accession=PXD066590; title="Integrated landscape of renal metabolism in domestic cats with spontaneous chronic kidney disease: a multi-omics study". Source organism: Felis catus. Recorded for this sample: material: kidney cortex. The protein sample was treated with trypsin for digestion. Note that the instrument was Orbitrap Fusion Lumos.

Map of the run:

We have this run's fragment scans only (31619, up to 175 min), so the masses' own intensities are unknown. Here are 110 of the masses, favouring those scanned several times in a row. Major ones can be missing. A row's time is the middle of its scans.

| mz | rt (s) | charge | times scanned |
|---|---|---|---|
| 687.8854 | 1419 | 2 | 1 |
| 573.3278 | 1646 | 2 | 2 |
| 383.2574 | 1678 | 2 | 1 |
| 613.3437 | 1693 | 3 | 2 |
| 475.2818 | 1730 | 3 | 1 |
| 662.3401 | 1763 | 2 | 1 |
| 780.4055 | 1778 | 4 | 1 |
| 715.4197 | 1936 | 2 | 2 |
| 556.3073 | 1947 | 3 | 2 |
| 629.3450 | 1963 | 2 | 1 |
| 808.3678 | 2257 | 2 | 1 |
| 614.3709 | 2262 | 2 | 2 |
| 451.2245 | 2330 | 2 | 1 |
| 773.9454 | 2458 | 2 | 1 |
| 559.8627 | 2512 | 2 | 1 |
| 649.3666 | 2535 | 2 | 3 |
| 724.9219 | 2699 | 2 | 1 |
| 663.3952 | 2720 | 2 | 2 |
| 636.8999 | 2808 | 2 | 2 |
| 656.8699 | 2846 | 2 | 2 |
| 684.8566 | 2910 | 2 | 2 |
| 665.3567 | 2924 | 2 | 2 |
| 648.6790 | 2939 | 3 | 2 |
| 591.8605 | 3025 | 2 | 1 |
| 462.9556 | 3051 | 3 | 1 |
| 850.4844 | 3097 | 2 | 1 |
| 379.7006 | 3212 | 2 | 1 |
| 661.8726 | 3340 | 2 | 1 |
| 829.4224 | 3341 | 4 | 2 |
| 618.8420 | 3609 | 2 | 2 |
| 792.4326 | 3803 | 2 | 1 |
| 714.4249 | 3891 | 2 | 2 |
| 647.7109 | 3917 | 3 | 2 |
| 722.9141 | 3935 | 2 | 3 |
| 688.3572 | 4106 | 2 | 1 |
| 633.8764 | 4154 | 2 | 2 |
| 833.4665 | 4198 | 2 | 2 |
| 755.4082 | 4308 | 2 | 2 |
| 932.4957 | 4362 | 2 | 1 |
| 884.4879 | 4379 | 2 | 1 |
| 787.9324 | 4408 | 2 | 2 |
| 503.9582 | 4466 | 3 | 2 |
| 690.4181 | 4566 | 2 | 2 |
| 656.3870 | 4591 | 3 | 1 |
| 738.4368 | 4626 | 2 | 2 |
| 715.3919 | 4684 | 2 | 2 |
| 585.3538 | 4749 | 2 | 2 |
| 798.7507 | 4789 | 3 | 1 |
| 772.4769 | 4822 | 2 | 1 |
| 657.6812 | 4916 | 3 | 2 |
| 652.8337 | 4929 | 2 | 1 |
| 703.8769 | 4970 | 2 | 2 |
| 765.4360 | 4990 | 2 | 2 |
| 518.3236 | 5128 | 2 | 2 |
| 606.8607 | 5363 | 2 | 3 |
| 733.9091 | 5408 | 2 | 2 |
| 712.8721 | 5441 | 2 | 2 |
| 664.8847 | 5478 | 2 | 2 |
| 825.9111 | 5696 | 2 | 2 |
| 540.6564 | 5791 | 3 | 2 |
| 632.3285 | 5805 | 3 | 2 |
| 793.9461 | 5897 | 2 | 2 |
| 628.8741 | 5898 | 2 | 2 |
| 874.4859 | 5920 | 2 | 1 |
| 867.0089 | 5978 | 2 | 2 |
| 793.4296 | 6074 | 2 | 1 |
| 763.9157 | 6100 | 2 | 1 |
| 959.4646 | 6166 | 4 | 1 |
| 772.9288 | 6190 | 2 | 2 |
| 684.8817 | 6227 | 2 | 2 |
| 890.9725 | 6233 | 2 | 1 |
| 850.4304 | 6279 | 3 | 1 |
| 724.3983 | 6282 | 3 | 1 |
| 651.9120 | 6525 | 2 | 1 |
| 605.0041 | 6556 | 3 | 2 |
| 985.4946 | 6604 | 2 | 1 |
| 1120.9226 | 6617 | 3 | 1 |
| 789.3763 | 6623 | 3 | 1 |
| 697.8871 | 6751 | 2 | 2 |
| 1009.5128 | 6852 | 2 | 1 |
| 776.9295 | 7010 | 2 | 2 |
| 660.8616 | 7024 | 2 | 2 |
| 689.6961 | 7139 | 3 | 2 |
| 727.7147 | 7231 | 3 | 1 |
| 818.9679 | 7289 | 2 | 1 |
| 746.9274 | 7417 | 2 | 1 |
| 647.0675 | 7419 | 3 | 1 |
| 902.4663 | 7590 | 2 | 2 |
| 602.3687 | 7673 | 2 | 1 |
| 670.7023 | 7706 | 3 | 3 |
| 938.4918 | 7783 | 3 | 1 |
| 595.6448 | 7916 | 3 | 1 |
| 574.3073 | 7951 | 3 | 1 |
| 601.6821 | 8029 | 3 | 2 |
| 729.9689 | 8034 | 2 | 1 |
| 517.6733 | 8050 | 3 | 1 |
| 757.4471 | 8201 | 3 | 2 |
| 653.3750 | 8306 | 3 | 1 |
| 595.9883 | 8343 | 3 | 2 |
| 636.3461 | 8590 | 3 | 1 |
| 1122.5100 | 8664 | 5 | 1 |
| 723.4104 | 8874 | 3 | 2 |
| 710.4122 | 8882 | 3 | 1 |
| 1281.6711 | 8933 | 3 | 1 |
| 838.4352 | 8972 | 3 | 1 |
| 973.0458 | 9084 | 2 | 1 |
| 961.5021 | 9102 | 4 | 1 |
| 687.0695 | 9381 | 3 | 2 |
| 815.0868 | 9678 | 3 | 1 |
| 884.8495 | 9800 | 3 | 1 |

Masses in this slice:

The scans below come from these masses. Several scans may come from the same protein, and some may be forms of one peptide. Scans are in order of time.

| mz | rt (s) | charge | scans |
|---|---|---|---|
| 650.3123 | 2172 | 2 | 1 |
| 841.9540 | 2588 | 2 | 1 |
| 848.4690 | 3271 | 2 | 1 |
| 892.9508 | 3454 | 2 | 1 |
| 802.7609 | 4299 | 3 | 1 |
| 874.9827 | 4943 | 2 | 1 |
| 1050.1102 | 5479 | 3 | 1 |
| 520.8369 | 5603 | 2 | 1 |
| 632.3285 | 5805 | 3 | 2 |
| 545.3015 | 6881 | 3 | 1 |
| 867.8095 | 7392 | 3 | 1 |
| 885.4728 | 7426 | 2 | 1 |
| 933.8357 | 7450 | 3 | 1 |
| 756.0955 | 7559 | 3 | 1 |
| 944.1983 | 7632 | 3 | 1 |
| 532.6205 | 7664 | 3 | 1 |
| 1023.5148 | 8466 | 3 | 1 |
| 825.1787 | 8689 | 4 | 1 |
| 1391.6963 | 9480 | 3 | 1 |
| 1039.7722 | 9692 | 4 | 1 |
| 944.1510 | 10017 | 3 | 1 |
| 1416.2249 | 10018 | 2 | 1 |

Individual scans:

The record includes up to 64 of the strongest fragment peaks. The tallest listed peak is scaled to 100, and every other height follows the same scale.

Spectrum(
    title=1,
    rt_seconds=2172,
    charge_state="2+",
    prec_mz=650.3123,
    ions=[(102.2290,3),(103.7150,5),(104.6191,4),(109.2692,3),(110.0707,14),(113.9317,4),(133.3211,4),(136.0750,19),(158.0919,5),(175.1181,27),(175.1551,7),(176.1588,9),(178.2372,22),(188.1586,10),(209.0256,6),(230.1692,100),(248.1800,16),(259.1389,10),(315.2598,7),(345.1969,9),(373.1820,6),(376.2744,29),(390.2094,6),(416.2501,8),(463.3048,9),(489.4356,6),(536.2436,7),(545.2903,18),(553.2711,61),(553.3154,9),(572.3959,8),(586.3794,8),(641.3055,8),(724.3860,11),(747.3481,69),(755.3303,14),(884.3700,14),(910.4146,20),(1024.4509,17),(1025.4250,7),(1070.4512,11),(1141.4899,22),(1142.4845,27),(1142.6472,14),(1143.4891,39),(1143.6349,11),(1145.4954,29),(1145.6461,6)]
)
Best candidate: (tmt)-WESDYNTR, very high
Protein: lysozyme (A9NJ73)
Peak assignments: 230.1692 cleaved tag, 747.3481 b4, 553.2711 y4, 175.1181 y1, 910.4146 b5, 136.0750 imm. Y, 545.2903 b2, 1024.4509 b6, 884.3700 y7, 755.3303 y6, 259.1389 y2-NH3, 416.2501 b1, 641.3055 prec-H2O²⁺, 536.2436 y4-NH3, 390.2094 y3, 373.1820 y3-NH3, 158.0919 y1-NH3

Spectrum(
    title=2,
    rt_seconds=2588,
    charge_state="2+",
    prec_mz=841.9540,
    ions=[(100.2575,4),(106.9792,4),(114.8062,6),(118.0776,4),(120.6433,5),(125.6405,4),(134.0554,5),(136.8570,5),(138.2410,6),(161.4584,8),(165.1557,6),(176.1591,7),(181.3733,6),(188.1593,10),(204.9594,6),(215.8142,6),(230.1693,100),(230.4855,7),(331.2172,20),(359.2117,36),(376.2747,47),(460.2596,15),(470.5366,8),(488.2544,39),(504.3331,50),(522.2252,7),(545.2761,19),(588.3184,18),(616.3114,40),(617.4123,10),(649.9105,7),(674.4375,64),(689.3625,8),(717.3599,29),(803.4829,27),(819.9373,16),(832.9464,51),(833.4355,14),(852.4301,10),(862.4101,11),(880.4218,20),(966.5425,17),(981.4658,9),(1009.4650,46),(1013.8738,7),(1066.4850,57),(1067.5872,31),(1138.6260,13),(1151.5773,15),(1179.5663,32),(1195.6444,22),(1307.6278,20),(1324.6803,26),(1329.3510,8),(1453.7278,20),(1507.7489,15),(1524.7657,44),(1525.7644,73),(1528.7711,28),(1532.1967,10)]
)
Best candidate: (tmt)-EEGATYEGIQK(tmt), very high
Protein: 10-formyltetrahydrofolate dehydrogenase (ALDH1L1, A0ABI7XFW3)
Peak assignments: 230.1693 cleaved tag, 674.4375 y4, 1066.4850 b8, 832.9464 prec-H2O²⁺, 504.3331 y2, 376.2747 y1, 1009.4650 b7, 616.3114 b4, 488.2544 b2, 359.2117 b1, 1179.5663 b9, 1067.5872 y7, 717.3599 b5, 803.4829 y5, 1324.6803 y10, 1195.6444 y9, 331.2172 a1, 1307.6278 b10, 880.4218 b6, 545.2761 b3, 588.3184 a4, 966.5425 y6, 1151.5773 a9, 460.2596 a2, 833.4355 prec-NH3²⁺, 1138.6260 y8, 862.4101 b6-H2O, 852.4301 a6, 617.4123 y3, 981.4658 a7, 689.3625 a5

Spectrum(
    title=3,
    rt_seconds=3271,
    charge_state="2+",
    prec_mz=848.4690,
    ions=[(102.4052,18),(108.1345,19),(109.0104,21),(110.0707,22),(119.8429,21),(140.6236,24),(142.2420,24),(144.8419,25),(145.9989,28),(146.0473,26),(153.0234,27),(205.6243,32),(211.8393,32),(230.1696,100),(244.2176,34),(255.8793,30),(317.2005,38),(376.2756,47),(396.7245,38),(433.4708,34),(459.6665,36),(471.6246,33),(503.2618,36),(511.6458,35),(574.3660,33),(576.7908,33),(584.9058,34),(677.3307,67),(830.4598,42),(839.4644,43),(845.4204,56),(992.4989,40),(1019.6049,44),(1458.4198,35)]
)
Best candidate: (tmt)-SEGSSPAFAASVK(tmt), very high
Protein: Huntingtin (HTT, A0ABI7ZN57)
Peak assignments: 230.1696 cleaved tag, 677.3307 b5, 845.4204 b7, 376.2756 y1, 1019.6049 y8, 839.4644 prec-H2O²⁺, 992.4989 b8, 317.2005 b1, 503.2618 b3

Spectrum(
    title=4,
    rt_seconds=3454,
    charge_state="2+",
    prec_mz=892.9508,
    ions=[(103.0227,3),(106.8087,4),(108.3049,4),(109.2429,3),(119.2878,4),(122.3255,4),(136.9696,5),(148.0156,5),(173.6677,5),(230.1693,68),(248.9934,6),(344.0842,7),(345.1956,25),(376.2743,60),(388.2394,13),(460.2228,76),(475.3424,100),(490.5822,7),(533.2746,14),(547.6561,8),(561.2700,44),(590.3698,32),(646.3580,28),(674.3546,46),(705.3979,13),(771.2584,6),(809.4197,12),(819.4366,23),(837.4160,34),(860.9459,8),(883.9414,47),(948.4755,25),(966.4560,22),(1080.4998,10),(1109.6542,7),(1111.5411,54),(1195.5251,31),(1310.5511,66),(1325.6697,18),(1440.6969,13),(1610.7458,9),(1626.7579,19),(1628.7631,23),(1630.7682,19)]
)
Best candidate: (tmt)-DDTIYENDDVK(tmt), very high
Protein: Cytochrome b-c1 complex subunit 7 (UQCRB, A0ABI7YQP3)
Peak assignments: 475.3424 y2, 460.2228 b2, 230.1693 cleaved tag, 1310.5511 b9, 376.2743 y1, 1111.5411 y7, 883.9414 prec-H2O²⁺, 674.3546 b4, 561.2700 b3, 837.4160 b5, 590.3698 y3, 1195.5251 b8, 646.3580 a4, 345.1956 b1, 948.4755 y6, 819.4366 y5, 966.4560 b6, 1325.6697 y9, 533.2746 a3, 1440.6969 y10, 705.3979 y4, 809.4197 a5, 1080.4998 b7

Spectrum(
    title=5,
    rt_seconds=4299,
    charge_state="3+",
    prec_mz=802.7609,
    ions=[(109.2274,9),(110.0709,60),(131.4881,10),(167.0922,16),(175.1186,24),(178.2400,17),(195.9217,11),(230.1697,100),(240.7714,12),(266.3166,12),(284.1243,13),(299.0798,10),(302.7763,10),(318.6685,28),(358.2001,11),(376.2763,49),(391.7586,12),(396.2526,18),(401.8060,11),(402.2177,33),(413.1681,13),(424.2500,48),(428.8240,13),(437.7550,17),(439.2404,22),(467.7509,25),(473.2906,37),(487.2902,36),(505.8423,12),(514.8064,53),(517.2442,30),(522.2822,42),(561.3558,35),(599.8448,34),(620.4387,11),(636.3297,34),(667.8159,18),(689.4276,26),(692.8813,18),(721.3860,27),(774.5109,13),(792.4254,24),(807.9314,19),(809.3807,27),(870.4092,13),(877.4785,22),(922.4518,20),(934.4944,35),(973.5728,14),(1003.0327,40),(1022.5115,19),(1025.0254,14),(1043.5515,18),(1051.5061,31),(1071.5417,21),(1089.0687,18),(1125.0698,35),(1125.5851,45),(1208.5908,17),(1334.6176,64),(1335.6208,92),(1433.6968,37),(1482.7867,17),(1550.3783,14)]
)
Best candidate: (tmt)-GN(deam)DK(tmt)VPGAWTEAC(cam)GQK(tmt), very high
Protein: 10-formyltetrahydrofolate dehydrogenase (ALDH1L1, A0ABI7XFW3)
Peak assignments: 230.1697 cleaved tag, 376.2763 y1, 1003.0327 y14²⁺, 1433.6968 y11, 487.2902 b5²⁺, 561.3558 y3, 599.8448 b8²⁺, 402.2177 b2, 517.2442 b3, 721.3860 y4, 792.4254 y5, 1022.5115 y7, 807.9314 b11²⁺, 692.8813 b9²⁺, 1208.5908 y8, 437.7550 b4²⁺, 973.5728 b5

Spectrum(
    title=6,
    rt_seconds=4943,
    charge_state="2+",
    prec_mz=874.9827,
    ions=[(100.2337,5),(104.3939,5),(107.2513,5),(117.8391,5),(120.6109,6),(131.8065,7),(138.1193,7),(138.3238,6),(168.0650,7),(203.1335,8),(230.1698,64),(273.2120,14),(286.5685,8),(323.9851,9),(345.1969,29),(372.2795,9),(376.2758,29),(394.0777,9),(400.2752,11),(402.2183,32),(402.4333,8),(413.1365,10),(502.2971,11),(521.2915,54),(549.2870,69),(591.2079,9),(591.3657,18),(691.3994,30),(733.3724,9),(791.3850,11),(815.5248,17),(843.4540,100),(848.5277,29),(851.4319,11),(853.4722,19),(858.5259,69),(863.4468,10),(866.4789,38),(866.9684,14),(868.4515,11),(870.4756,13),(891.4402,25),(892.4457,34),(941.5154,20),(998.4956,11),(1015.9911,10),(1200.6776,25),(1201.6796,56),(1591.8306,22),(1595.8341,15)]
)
Best candidate: (tmt)-DGFPSGTPGLNTK(tmt), very high
Protein: non-specific serine/threonine protein kinase (PAK2, A0ABI7XA10)
Peak assignments: 549.2870 b3, 858.5259 y6, 230.1698 cleaved tag, 521.2915 a3, 402.2183 b2, 345.1969 b1, 376.2758 y1, 1200.6776 y10, 891.4402 b7, 591.3657 y3, 863.4468 a7, 733.3724 b5

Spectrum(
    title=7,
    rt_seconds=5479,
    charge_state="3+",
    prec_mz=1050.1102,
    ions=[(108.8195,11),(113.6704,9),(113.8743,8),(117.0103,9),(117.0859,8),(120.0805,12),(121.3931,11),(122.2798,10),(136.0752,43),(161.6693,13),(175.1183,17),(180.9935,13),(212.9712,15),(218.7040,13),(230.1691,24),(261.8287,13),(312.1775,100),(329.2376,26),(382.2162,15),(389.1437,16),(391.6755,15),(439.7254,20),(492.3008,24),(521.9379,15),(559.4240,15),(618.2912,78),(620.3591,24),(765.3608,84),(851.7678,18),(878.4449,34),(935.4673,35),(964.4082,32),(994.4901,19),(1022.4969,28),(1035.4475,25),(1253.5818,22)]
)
Best candidate: (tmt)-GSEDFLGSSSGYSSEDDYAGYSETDHR picked at isotope +1, high
Protein: SUN domain-containing protein (SUN2, A0ABI7YQ98)
Peak assignments: 312.1775 y2, 765.3608 b5, 618.2912 b4, 136.0752 imm. Y, 935.4673 b7, 878.4449 b6, 964.4082 y8, 1022.4969 b8, 1035.4475 y9, 230.1691 cleaved tag, 1253.5818 b11, 175.1183 y1, 120.0805 imm. F

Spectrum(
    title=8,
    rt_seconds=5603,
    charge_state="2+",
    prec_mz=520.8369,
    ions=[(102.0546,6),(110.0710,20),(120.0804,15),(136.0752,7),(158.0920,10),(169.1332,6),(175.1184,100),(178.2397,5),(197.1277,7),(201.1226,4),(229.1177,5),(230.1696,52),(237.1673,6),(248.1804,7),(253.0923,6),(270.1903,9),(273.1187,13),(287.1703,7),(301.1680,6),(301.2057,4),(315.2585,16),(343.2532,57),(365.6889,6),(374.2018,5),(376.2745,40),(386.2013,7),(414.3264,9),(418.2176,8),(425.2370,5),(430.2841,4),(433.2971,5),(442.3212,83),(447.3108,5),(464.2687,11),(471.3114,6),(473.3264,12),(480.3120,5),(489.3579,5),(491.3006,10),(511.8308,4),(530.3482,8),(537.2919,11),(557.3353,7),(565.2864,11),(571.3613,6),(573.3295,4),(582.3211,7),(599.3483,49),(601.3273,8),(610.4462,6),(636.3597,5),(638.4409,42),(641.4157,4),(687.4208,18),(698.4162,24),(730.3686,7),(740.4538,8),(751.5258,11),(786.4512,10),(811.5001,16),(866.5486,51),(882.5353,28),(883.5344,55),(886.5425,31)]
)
Best candidate: (tmt)-LVPVLDR, high
Protein: Enoyl reductase (ER) domain-containing protein (TP53I3, A0ABI7X012)
Peak assignments: 175.1184 y1, 442.3212 b2, 343.2532 b1, 230.1696 cleaved tag, 866.5486 b6, 599.3483 y5, 638.4409 b4, 698.4162 y6, 315.2585 a1, 273.1187 y2-NH3, 751.5258 b5, 158.0920 y1-NH3, 414.3264 a2, 386.2013 y3-NH3, 582.3211 y5-NH3, 197.1277 int(VP), 610.4462 a4, 169.1332 int(VP-CO), 425.2370 int(PVLD), 229.1177 int(LD), 511.8308 prec-H2O²⁺, 201.1226 int(LD-CO)

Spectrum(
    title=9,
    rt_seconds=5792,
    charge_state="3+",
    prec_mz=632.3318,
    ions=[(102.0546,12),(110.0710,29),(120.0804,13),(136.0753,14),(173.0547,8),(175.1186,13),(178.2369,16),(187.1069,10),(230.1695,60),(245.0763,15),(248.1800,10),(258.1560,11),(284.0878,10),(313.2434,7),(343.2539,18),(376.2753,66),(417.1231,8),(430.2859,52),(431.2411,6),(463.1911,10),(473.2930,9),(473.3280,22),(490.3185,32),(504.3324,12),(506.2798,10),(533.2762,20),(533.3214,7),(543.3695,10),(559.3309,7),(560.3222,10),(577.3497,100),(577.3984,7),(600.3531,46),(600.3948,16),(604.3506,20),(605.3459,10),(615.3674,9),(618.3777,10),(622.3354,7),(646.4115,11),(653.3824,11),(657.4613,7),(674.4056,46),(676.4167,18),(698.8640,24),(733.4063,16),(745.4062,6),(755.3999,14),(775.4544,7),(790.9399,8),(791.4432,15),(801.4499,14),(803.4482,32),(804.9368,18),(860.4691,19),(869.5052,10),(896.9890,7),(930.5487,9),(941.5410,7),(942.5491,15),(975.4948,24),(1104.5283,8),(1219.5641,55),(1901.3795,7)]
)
Best candidate: (tmt)-ISPFEGDEDVSNK(tmt), very high
Protein: Syndecan/Neurexin domain-containing protein (SDC4, A0ABI8A6R7)
Peak assignments: 577.3497 y3, 376.2753 y1, 230.1695 cleaved tag, 1219.5641 b9, 430.2859 b2, 674.4056 b4, 803.4482 b5, 490.3185 y2, 975.4948 b7, 860.4691 b6, 676.4167 y4, 343.2539 b1, 245.0763 int(DE), 791.4432 y5, 120.0804 imm. F, 102.0546 imm. E, 646.4115 a4, 560.3222 y3-NH3, 187.1069 int(VS), 473.2930 y2-NH3, 1104.5283 b8, 173.0547 int(GD), 417.1231 int(GDED), 775.4544 a5

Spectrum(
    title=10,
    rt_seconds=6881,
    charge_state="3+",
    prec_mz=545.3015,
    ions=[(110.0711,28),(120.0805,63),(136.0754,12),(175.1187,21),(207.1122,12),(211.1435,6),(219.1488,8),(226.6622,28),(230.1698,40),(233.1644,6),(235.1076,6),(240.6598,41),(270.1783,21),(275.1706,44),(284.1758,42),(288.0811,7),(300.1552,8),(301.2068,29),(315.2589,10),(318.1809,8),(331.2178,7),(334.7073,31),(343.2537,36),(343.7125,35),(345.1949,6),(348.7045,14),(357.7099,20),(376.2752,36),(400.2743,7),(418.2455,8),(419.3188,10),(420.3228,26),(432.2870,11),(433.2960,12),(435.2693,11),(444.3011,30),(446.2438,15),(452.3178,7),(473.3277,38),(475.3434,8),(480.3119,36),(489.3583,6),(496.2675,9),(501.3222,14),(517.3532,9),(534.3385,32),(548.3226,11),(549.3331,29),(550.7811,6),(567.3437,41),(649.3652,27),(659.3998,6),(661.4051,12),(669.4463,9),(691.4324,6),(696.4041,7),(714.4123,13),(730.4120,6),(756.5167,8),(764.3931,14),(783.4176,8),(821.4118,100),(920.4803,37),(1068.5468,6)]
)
Best candidate: (tmt)-LHSFVGDDVFLR, very high
Protein: Alpha-1,4 glucan phosphorylase (PYGL, A0ABI7WQR6)
Peak assignments: 821.4118 y7, 120.0805 imm. F, 275.1706 b3-H2O²⁺, 284.1758 b3²⁺, 240.6598 b2²⁺, 567.3437 b3, 230.1698 cleaved tag, 920.4803 y8, 480.3119 b2, 343.2537 b1, 534.3385 y4, 549.3331 b3-H2O, 110.0711 imm. H, 649.3652 y5, 175.1187 y1, 357.7099 b4²⁺, 764.3931 y6, 348.7045 b4-H2O²⁺, 714.4123 b4, 207.1122 int(SF-CO), 435.2693 y3, 315.2589 a1, 418.2455 y3-NH3, 696.4041 b4-H2O, 288.0811 int(GDD), 452.3178 a2, 235.1076 int(SF), 550.7811 b8²⁺

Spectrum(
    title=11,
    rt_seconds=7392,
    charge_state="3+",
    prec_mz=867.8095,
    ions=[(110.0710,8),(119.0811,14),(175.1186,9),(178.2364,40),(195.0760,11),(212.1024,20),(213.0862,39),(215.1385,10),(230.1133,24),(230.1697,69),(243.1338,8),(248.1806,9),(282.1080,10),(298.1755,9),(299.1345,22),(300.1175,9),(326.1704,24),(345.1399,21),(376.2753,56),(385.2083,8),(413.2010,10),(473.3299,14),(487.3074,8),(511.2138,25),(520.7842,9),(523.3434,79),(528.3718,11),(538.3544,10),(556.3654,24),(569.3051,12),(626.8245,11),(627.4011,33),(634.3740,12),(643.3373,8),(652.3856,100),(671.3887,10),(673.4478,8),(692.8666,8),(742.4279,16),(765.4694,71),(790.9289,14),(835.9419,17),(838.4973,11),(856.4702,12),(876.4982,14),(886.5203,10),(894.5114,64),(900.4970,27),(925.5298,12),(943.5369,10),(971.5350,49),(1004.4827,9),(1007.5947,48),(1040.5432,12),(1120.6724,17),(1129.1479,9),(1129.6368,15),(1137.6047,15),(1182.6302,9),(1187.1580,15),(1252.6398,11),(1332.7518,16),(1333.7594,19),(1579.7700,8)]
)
Best candidate: TQDPTK(tmt)APNSPDILEIEFK(tmt), very high
Protein: argininosuccinate synthase (ASS1, A0ABI7Y4R5)
Peak assignments: 652.3856 y3, 523.3434 y2, 765.4694 y4, 230.1697 cleaved tag, 894.5114 y5, 376.2753 y1, 971.5350 b7, 1007.5947 y6, 213.0862 b2-NH3, 627.4011 int(PTK(tmt)A), 900.4970 b6, 511.2138 int(PNSPD), 230.1133 b2, 326.1704 int(PDI), 556.3654 int(PTK(tmt)), 299.1345 int(PNS), 345.1399 b3, 212.1024 b2-H2O, 1333.7594 y9 13C, 1120.6724 y7, 1332.7518 y9, 876.4982 y5-H2O, 634.3740 y3-H2O, 838.4973 int(PTK(tmt)APN), 626.8245 b10-NH3²⁺, 1252.6398 b10-NH3, 282.1080 int(SPD-H2O), 671.3887 int(DPTK(tmt)), 413.2010 int(SPDI), 538.3544 int(PTK(tmt)-H2O), 215.1385 int(LE-CO), 943.5369 a7, 1129.1479 y16²⁺, 1182.6302 b9, 300.1175 int(SPD), 243.1338 int(LE)

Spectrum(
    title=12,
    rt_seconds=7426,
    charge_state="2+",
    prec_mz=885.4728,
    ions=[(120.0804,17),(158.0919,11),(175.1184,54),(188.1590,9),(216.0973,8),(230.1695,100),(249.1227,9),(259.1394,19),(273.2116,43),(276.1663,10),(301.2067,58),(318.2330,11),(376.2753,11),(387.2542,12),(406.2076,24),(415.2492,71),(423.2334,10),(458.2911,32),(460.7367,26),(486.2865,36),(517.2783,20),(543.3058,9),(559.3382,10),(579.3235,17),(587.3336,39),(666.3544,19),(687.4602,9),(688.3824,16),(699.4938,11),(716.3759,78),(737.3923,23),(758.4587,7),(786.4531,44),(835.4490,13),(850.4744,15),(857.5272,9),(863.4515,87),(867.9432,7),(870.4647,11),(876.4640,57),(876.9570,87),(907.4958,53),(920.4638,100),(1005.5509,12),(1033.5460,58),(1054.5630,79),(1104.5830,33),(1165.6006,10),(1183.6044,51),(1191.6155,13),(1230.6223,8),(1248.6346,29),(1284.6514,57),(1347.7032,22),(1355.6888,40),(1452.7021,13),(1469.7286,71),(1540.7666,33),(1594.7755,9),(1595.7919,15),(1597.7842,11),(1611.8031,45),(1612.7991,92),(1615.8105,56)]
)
Best candidate: (tmt)-ANATEFGLASGVFTR, very high
Protein: 10-formyltetrahydrofolate dehydrogenase (ALDH1L1, A0ABI7XFW3)
Peak assignments: 920.4638 b7, 230.1695 cleaved tag, 876.9570 prec-NH3²⁺, 1054.5630 y10, 716.3759 b5, 415.2492 b2, 1469.7286 y14, 1033.5460 b8, 301.2067 b1, 876.4640 prec-H2O²⁺, 1284.6514 y12, 175.1184 y1, 907.4958 y9, 1183.6044 y11, 273.2116 a1, 1355.6888 y13, 587.3336 b4, 486.2865 b3, 1104.5830 b9, 458.2911 a3, 1248.6346 b11, 406.2076 y3-NH3, 737.3923 y7, 1347.7032 b12, 666.3544 y6, 259.1394 y2-NH3, 120.0804 imm. F, 579.3235 y5, 688.3824 a5, 850.4744 y8, 1452.7021 y14-NH3, 1191.6155 b10, 387.2542 a2, 1005.5509 a8, 158.0919 y1-NH3, 423.2334 y3, 559.3382 a4, 1165.6006 y11-H2O, 276.1663 y2, 249.1227 int(FT), 1230.6223 b11-H2O, 216.0973 int(ASG)

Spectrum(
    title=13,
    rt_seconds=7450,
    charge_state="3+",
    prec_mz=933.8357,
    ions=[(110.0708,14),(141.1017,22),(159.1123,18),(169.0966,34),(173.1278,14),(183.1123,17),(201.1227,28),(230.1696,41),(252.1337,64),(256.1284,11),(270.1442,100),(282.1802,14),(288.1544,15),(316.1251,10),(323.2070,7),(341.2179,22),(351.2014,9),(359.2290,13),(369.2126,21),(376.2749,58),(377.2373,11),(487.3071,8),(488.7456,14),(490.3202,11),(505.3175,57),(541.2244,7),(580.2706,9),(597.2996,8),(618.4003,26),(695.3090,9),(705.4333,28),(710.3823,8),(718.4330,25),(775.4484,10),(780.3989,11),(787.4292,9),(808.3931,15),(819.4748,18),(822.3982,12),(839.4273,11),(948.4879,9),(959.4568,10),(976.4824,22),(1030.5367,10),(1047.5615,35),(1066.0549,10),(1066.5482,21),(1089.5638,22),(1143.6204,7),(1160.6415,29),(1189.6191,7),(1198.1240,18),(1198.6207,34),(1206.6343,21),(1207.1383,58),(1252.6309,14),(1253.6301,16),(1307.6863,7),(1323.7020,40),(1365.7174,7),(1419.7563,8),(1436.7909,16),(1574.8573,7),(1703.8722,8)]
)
Best candidate: (tmt)-EQSLDSSAQEIHRLRN(deam)SIEK(tmt), low; or (tmt)-EQSLDSSAQ(deam)EIHRLRNSIEK(tmt), very low; or (tmt)-EQ(deam)SLDSSAQEIHRLRNSIEK(tmt), very low
Protein: Centromere protein F (CENPF, A0ABI7WC87), if the peptide is right
Peak assignments, assuming the first: 376.2749 y1, 505.3175 y2, 230.1696 cleaved tag, 705.4333 y4, 618.4003 y3, 976.4824 b7, 110.0708 imm. H, 959.4568 b7-NH3, 948.4879 a7, 487.3071 y2-H2O

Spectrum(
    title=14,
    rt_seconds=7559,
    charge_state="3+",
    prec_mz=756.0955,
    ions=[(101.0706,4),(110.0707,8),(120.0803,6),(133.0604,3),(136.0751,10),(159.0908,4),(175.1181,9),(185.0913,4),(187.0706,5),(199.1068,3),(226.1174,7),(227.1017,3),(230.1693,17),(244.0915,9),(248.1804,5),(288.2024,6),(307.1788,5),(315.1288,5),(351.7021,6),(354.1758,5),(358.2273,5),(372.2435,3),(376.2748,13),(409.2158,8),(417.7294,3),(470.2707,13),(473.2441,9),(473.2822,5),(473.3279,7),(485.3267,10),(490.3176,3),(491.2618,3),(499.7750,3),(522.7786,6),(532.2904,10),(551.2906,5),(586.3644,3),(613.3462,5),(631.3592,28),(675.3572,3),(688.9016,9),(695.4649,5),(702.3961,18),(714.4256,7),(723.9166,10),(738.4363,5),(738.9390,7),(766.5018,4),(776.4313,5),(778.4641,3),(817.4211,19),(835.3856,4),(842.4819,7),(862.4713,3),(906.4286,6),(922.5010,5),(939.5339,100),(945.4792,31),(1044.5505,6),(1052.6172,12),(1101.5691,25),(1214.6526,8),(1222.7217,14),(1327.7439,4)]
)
Best candidate: (tmt)-QSSVADQVGLLPQQLQAVR, very high
Protein: SUN domain-containing protein (SUN2, A0ABI7YQ98)
Peak assignments: 939.5339 y8, 945.4792 b7, 631.3592 b4, 1101.5691 b9, 817.4211 b6, 702.3961 b5, 230.1693 cleaved tag, 1222.7217 y11, 470.2707 y8²⁺, 1052.6172 y9, 532.2904 b3, 175.1181 y1, 244.0915 int(DQ), 1214.6526 b10, 714.4256 y6, 226.1174 int(PQ), 842.4819 y7, 1044.5505 b8, 613.3462 b4-H2O, 473.2822 y4, 187.0706 int(AD), 315.1288 int(ADQ), 358.2273 b1, 354.1758 int(PQQ), 922.5010 y8-NH3, 1327.7439 b11, 101.0706 imm. Q, 586.3644 y5

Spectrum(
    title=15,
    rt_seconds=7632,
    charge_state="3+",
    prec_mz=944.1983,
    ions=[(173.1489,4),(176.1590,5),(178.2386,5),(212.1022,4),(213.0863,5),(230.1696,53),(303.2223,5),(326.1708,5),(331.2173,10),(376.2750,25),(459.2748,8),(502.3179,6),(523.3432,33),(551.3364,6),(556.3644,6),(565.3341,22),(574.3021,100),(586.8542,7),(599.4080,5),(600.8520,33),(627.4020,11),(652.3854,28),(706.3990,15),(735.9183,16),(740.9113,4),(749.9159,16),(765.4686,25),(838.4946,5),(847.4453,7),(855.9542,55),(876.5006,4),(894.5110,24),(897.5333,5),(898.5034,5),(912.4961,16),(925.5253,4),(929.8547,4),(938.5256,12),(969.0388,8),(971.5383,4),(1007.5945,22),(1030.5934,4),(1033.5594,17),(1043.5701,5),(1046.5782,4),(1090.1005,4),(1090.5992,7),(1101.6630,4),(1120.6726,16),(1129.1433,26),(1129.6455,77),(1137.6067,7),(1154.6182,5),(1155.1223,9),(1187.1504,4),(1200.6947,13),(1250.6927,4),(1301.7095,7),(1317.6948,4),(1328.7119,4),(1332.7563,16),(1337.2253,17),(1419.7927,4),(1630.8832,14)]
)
Relative to scan 11, this peptide measures about 229.17 Da heavier. Shared peaks include scan 11's y2, y3, y4, y5, y6, y7, y9 and y16²⁺. Moved by the same mass: that scan's b2 to 459.2748, b3 to 574.3021, b7 to 1200.6947.
Best candidate: (tmt)-TQDPTK(tmt)APNSPDILEIEFK(tmt), very high
Protein: argininosuccinate synthase (ASS1, A0ABI7Y4R5)
Peak assignments: 574.3021 b3, 855.9542 b12²⁺, 230.1696 cleaved tag, 600.8520 b7²⁺, 523.3432 y2, 652.3854 y3, 1129.1433 y16²⁺, 765.4686 y4, 376.2750 y1, 894.5110 y5, 565.3341 b6²⁺, 1007.5945 y6, 1033.5594 b15²⁺, 749.9159 b10²⁺, 912.4961 b13²⁺, 1332.7563 y9, 1120.6726 y7, 706.3990 b9²⁺, 1630.8832 y12, 1200.6947 b7, 938.5256 prec-NH3³⁺, 627.4020 int(PTK(tmt)A), 331.2173 b1, 1155.1223 b17²⁺ 13C, 969.0388 b14²⁺, 459.2748 b2, 1090.5992 b16²⁺ 13C, 847.4453 b12-NH3²⁺, 556.3644 int(PTK(tmt)), 326.1708 int(PDI), 1154.6182 b17²⁺, 838.4946 int(PTK(tmt)APN), 213.0863 int(DP), 303.2223 a1, 876.5006 y5-H2O, 1419.7927 y10, 1090.1005 b16²⁺, 1250.6927 y18²⁺, 740.9113 b10-H2O²⁺, 212.1022 int(PN)

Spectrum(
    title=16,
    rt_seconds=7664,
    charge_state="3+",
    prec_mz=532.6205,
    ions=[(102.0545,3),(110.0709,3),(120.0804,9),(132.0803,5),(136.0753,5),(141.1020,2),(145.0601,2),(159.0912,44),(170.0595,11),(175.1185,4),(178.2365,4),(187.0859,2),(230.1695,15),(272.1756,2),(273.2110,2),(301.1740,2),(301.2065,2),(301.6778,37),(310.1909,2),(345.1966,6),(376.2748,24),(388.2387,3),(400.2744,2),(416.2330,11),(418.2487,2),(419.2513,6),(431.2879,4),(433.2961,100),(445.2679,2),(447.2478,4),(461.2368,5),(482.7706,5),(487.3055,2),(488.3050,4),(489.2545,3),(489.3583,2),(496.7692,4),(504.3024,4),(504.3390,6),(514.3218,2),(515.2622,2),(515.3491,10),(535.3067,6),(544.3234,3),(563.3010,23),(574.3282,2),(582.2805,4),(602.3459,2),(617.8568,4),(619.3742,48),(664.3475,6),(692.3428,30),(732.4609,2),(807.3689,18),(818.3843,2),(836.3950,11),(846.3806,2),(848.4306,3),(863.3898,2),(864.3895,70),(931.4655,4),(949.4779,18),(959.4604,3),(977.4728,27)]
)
Best candidate: (tmt)-DAFEN(deam)GLWGK(tmt), very high
Protein: 10-formyltetrahydrofolate dehydrogenase (ALDH1L1, A0ABI7XFW3)
Peak assignments: 433.2961 y2, 864.3895 b6, 619.3742 y3, 159.0912 imm. W, 301.6778 y3-NH3²⁺, 692.3428 b4, 977.4728 b7, 376.2748 y1, 563.3010 b3, 949.4779 a7, 807.3689 b5, 230.1695 cleaved tag, 836.3950 a6, 416.2330 b2, 120.0804 imm. F, 345.1966 b1, 535.3067 a3, 664.3475 a4, 388.2387 a2, 102.0545 imm. E, 959.4604 b7-H2O, 310.1909 y3²⁺, 846.3806 b6-H2O, 602.3459 y3-NH3, 732.4609 y4

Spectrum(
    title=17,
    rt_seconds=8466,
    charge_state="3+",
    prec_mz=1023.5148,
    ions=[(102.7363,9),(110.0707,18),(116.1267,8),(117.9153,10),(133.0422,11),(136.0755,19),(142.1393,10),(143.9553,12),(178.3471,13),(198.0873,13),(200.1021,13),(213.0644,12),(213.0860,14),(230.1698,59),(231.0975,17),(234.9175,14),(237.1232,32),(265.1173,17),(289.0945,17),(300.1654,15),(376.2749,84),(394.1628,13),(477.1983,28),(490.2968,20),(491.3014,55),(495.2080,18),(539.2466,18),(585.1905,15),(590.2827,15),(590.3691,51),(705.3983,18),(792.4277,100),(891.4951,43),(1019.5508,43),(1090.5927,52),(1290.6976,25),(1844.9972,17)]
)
Best candidate: TYETINPTDGSVIC(cam)QVSLAQVSDVDK(tmt), high
Protein: 10-formyltetrahydrofolate dehydrogenase (ALDH1L1, A0ABI7XFW3)
Peak assignments: 792.4277 y5, 376.2749 y1, 230.1698 cleaved tag, 491.3014 y2, 1090.5927 y8, 590.3691 y3, 1019.5508 y7, 891.4951 y6, 237.1232 a2, 477.1983 b4-H2O, 1290.6976 y10, 136.0755 imm. Y, 705.3983 y4, 495.2080 b4, 289.0945 int(C(cam)Q), 231.0975 int(ET), 265.1173 b2, 590.2827 b5-H2O, 213.0860 int(ET-H2O), 394.1628 b3, 200.1021 int(AQ), 133.0422 imm. C(cam)

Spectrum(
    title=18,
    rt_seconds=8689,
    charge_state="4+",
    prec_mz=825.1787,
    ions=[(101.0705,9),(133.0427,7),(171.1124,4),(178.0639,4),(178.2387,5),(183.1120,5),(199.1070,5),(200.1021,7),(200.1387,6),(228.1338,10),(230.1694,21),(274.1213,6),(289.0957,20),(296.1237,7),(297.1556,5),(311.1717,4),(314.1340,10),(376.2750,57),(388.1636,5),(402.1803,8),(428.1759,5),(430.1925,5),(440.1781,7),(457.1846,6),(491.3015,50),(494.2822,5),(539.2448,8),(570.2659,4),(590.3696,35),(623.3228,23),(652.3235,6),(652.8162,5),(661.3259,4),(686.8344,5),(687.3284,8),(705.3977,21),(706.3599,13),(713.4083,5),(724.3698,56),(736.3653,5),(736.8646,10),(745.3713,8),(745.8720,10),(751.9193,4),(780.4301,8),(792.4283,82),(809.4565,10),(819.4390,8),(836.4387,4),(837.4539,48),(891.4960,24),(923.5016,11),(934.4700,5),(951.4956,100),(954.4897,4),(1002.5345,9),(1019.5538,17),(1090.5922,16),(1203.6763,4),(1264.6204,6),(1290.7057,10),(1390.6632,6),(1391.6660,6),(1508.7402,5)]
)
Against scan 17, this peptide measures about 229.16 Da heavier. Recurring here: that scan's y2, y3, y4, y5, y6, y7, y8 and y10. Shifted by that mass: scan 17's b2 to 494.2822, b3 to 623.3228, b4 to 724.3698.
Best candidate: (tmt)-TYETINPTDGSVIC(cam)QVSLAQVSDVDK(tmt), very high
Protein: 10-formyltetrahydrofolate dehydrogenase (ALDH1L1, A0ABI7XFW3)
Peak assignments: 951.4956 b6, 792.4283 y5, 376.2750 y1, 724.3698 b4, 491.3015 y2, 837.4539 b5, 590.3696 y3, 891.4960 y6, 623.3228 b3, 705.3977 y4, 230.1694 cleaved tag, 289.0957 int(C(cam)Q), 1019.5538 y7, 1090.5922 y8, 706.3599 b4-H2O, 923.5016 a6, 809.4565 a5, 314.1340 int(PTD), 1290.7057 y10, 228.1338 int(IN), 1002.5345 y7-NH3, 101.0705 imm. Q, 819.4390 b5-H2O, 402.1803 int(IC(cam)Q), 200.1021 int(AQ), 133.0427 imm. C(cam), 296.1237 int(PTD-H2O), 200.1387 int(IN-CO), 1391.6660 b11-H2O 13C, 1390.6632 b11-H2O, 1264.6204 b9, 274.1213 int(IC(cam)), 934.4700 b6-NH3, 430.1925 int(QVSD), 199.1070 int(PT), 494.2822 b2, 388.1636 int(C(cam)QV), 428.1759 int(NPTD), 171.1124 int(PT-CO), 1203.6763 y9

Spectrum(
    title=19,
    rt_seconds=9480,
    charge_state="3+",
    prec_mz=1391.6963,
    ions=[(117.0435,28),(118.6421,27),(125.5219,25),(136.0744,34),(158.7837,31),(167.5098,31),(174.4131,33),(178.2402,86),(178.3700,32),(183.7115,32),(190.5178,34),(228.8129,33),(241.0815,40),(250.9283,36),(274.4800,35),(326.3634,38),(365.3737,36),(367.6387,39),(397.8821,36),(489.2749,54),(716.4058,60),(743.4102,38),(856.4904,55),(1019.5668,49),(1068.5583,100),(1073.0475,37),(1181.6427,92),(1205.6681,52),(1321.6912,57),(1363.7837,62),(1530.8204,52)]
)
Best candidate: (tmt)-ESPLSLYNEELVSM(ox)NVQGNYEPIDATGFININSLR picked at isotope +1, low
Protein: argininosuccinate synthase (ASS1, A0ABI7Y4R5), if the peptide is right
Peak assignments: 716.4058 y6, 856.4904 b6, 489.2749 y4, 1205.6681 y11, 1530.8204 y14, 1019.5668 b7, 743.4102 b5, 136.0744 imm. Y

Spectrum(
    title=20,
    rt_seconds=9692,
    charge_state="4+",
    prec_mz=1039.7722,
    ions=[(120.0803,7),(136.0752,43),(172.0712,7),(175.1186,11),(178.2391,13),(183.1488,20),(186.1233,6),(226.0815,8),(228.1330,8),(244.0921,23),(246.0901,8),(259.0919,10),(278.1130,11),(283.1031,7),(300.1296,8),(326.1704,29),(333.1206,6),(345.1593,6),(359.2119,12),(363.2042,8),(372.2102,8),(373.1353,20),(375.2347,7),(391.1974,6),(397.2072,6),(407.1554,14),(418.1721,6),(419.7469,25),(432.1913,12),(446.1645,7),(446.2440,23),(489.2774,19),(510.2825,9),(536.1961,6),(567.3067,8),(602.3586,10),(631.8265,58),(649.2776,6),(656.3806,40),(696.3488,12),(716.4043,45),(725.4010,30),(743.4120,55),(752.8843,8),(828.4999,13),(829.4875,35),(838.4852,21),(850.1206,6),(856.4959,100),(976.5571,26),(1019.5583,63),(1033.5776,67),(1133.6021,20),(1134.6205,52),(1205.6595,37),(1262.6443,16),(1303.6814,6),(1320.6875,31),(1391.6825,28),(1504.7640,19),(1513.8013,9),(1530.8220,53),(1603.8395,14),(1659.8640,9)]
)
Best candidate: (tmt)-ESPLSLYNEELVSMNVQGNYEPIDATGFININSLR, very high
Protein: argininosuccinate synthase (ASS1, A0ABI7Y4R5)
Peak assignments: 856.4959 b6, 1033.5776 y9, 1019.5583 b7, 743.4120 b5, 1530.8220 y14, 1134.6205 y10, 716.4043 y6, 136.0752 imm. Y, 656.3806 b4, 1205.6595 y11, 829.4875 y7, 1320.6875 y12, 725.4010 b5-H2O, 326.1704 int(PID), 1391.6825 b10, 976.5571 y8, 446.2440 b2, 244.0921 int(NE), 838.4852 b6-H2O, 373.1353 int(NEE), 1133.6021 b8, 1504.7640 b11, 489.2774 y4, 1262.6443 b9, 407.1554 int(YNE), 1603.8395 b12, 828.4999 a6, 359.2119 b1, 432.1913 int(VSMN), 278.1130 int(YN), 175.1186 y1, 602.3586 y5, 259.0919 int(EE), 1659.8640 y15, 1513.8013 y14-NH3, 228.1330 int(VQ), 226.0815 int(NE-H2O), 246.0901 int(MN), 300.1296 int(QGN), 375.2347 y3, 120.0803 imm. F, 172.0712 int(GN), 397.2072 int(PIDA), 333.1206 int(SMN), 536.1961 int(YNEE), 391.1974 int(LYN), 345.1593 int(MNV)

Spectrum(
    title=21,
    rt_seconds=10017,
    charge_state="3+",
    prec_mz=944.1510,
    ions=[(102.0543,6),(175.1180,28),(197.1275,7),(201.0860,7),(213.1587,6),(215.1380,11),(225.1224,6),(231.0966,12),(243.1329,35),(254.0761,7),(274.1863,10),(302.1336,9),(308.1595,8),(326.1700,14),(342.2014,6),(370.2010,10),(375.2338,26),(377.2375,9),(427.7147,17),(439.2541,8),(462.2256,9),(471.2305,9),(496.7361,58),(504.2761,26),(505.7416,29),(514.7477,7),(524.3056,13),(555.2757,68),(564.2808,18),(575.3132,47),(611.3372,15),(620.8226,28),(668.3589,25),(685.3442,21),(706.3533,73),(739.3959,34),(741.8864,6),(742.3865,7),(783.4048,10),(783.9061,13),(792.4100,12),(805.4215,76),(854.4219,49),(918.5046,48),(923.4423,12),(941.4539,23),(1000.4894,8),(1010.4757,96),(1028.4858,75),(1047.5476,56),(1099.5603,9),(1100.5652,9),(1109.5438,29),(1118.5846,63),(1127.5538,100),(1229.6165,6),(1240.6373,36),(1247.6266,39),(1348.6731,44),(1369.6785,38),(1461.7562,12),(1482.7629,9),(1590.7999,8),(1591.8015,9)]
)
Best candidate: (tmt)-FFSGADSSVLELTEAELVMAETVR, very high
Protein: 10-formyltetrahydrofolate dehydrogenase (ALDH1L1, A0ABI7XFW3)
Peak assignments: 1127.5538 b9, 1010.4757 b8-H2O, 805.4215 y7, 1028.4858 b8, 706.3533 y6, 1118.5846 y10, 1047.5476 y9, 854.4219 b6, 918.5046 y8, 575.3132 y5, 1348.6731 y12, 1247.6266 y11, 1369.6785 b11, 1240.6373 b10, 243.1329 int(LE), 739.3959 b5, 1109.5438 b9-H2O, 175.1180 y1, 375.2338 y3, 504.2761 y4, 668.3589 b4, 941.4539 b7, 611.3372 b3, 524.3056 b2, 923.4423 b7-H2O, 231.0966 int(TE), 1461.7562 y13, 215.1380 int(LT), 274.1863 y2, 1591.8015 y14 13C, 1100.5652 y10-H2O, 377.2375 b1, 1482.7629 b12, 1099.5603 a9, 302.1336 int(TEA), 1000.4894 a8, 1590.7999 y14, 201.0860 int(EA), 197.1275 int(LT-H2O), 213.1587 int(VL), 342.2014 int(VLE), 1229.6165 y11-H2O, 225.1224 int(LE-H2O), 102.0543 imm. E

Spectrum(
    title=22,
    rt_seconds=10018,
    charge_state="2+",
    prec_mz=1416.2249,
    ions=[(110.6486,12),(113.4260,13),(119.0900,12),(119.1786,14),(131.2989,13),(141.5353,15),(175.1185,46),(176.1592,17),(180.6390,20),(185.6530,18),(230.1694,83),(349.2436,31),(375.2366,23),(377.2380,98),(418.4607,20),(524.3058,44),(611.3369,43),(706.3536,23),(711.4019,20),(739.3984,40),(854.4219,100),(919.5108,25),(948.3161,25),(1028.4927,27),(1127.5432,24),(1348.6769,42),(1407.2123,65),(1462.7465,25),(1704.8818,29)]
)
Best candidate: (tmt)-FFSGADSSVLELTEAELVMAETVR picked at isotope +1, high
Protein: 10-formyltetrahydrofolate dehydrogenase (ALDH1L1, A0ABI7XFW3)
Peak assignments: 854.4219 b6, 377.2380 b1, 230.1694 cleaved tag, 1407.2123 prec-NH3²⁺, 175.1185 y1, 524.3058 b2, 611.3369 b3, 1348.6769 y12, 739.3984 b5, 349.2436 a1, 1028.4927 b8, 706.3536 y6, 375.2366 y3, 711.4019 a5

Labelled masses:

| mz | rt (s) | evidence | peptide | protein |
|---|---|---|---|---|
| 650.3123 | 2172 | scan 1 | (tmt)-WESDYNTR | lysozyme (A9NJ73) |
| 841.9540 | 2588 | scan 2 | (tmt)-EEGATYEGIQK(tmt) | ALDH1L1 |
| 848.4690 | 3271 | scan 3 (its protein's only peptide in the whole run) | (tmt)-SEGSSPAFAASVK(tmt) | HTT (rests on one peptide) |
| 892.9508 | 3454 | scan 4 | (tmt)-DDTIYENDDVK(tmt) | UQCRB |
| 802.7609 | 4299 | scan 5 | (tmt)-GN(deam)DK(tmt)VPGAWTEAC(cam)GQK(tmt) | ALDH1L1 |
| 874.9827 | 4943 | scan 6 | (tmt)-DGFPSGTPGLNTK(tmt) | PAK2 |
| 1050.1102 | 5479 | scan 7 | (tmt)-GSEDFLGSSSGYSSEDDYAGYSETDHR picked at isotope +1 | SUN2 |
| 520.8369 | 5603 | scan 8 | (tmt)-LVPVLDR | TP53I3 |
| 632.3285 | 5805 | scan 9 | (tmt)-ISPFEGDEDVSNK(tmt) | SDC4 |
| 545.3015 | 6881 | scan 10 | (tmt)-LHSFVGDDVFLR | PYGL |
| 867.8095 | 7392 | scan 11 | TQDPTK(tmt)APNSPDILEIEFK(tmt) | ASS1 |
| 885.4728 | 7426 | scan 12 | (tmt)-ANATEFGLASGVFTR | ALDH1L1 |
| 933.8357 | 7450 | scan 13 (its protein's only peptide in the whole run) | (tmt)-EQSLDSSAQEIHRLRN(deam)SIEK(tmt) (only a guess) | CENPF, if the peptide is right (rests on one peptide) |
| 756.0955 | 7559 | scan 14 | (tmt)-QSSVADQVGLLPQQLQAVR | SUN2 |
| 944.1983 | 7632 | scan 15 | (tmt)-TQDPTK(tmt)APNSPDILEIEFK(tmt) | ASS1 |
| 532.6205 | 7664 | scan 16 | (tmt)-DAFEN(deam)GLWGK(tmt) | ALDH1L1 |
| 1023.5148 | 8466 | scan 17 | TYETINPTDGSVIC(cam)QVSLAQVSDVDK(tmt) | ALDH1L1 |
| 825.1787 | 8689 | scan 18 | (tmt)-TYETINPTDGSVIC(cam)QVSLAQVSDVDK(tmt) | ALDH1L1 |
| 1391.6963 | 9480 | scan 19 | (tmt)-ESPLSLYNEELVSM(ox)NVQGNYEPIDATGFININSLR picked at isotope +1 (uncertain) | ASS1, if the peptide is right |
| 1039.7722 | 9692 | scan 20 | (tmt)-ESPLSLYNEELVSMNVQGNYEPIDATGFININSLR | ASS1 |
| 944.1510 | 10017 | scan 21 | (tmt)-FFSGADSSVLELTEAELVMAETVR | ALDH1L1 |
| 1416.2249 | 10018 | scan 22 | (tmt)-FFSGADSSVLELTEAELVMAETVR picked at isotope +1 | ALDH1L1 |

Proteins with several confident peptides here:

- Scans 2, 5, 12, 16, 17, 18, 21 and 22: 6 peptides of 10-formyltetrahydrofolate dehydrogenase (ALDH1L1, A0ABI7XFW3). These scans cover residues 195-205, 226-241, 305-328, 438-463, 470-479 and 827-841 of its 902 residues.
- Scans 7 and 14: 2 peptides of SUN domain-containing protein (SUN2, A0ABI7YQ98). These scans cover residues 152-178 and 458-476 of its 743 residues.
- Scans 11, 15 and 20: 2 peptides of argininosuccinate synthase (ASS1, A0ABI7Y4R5). These scans cover residues 261-279 and 415-449 of its 463 residues. Scan 19 may belong here too.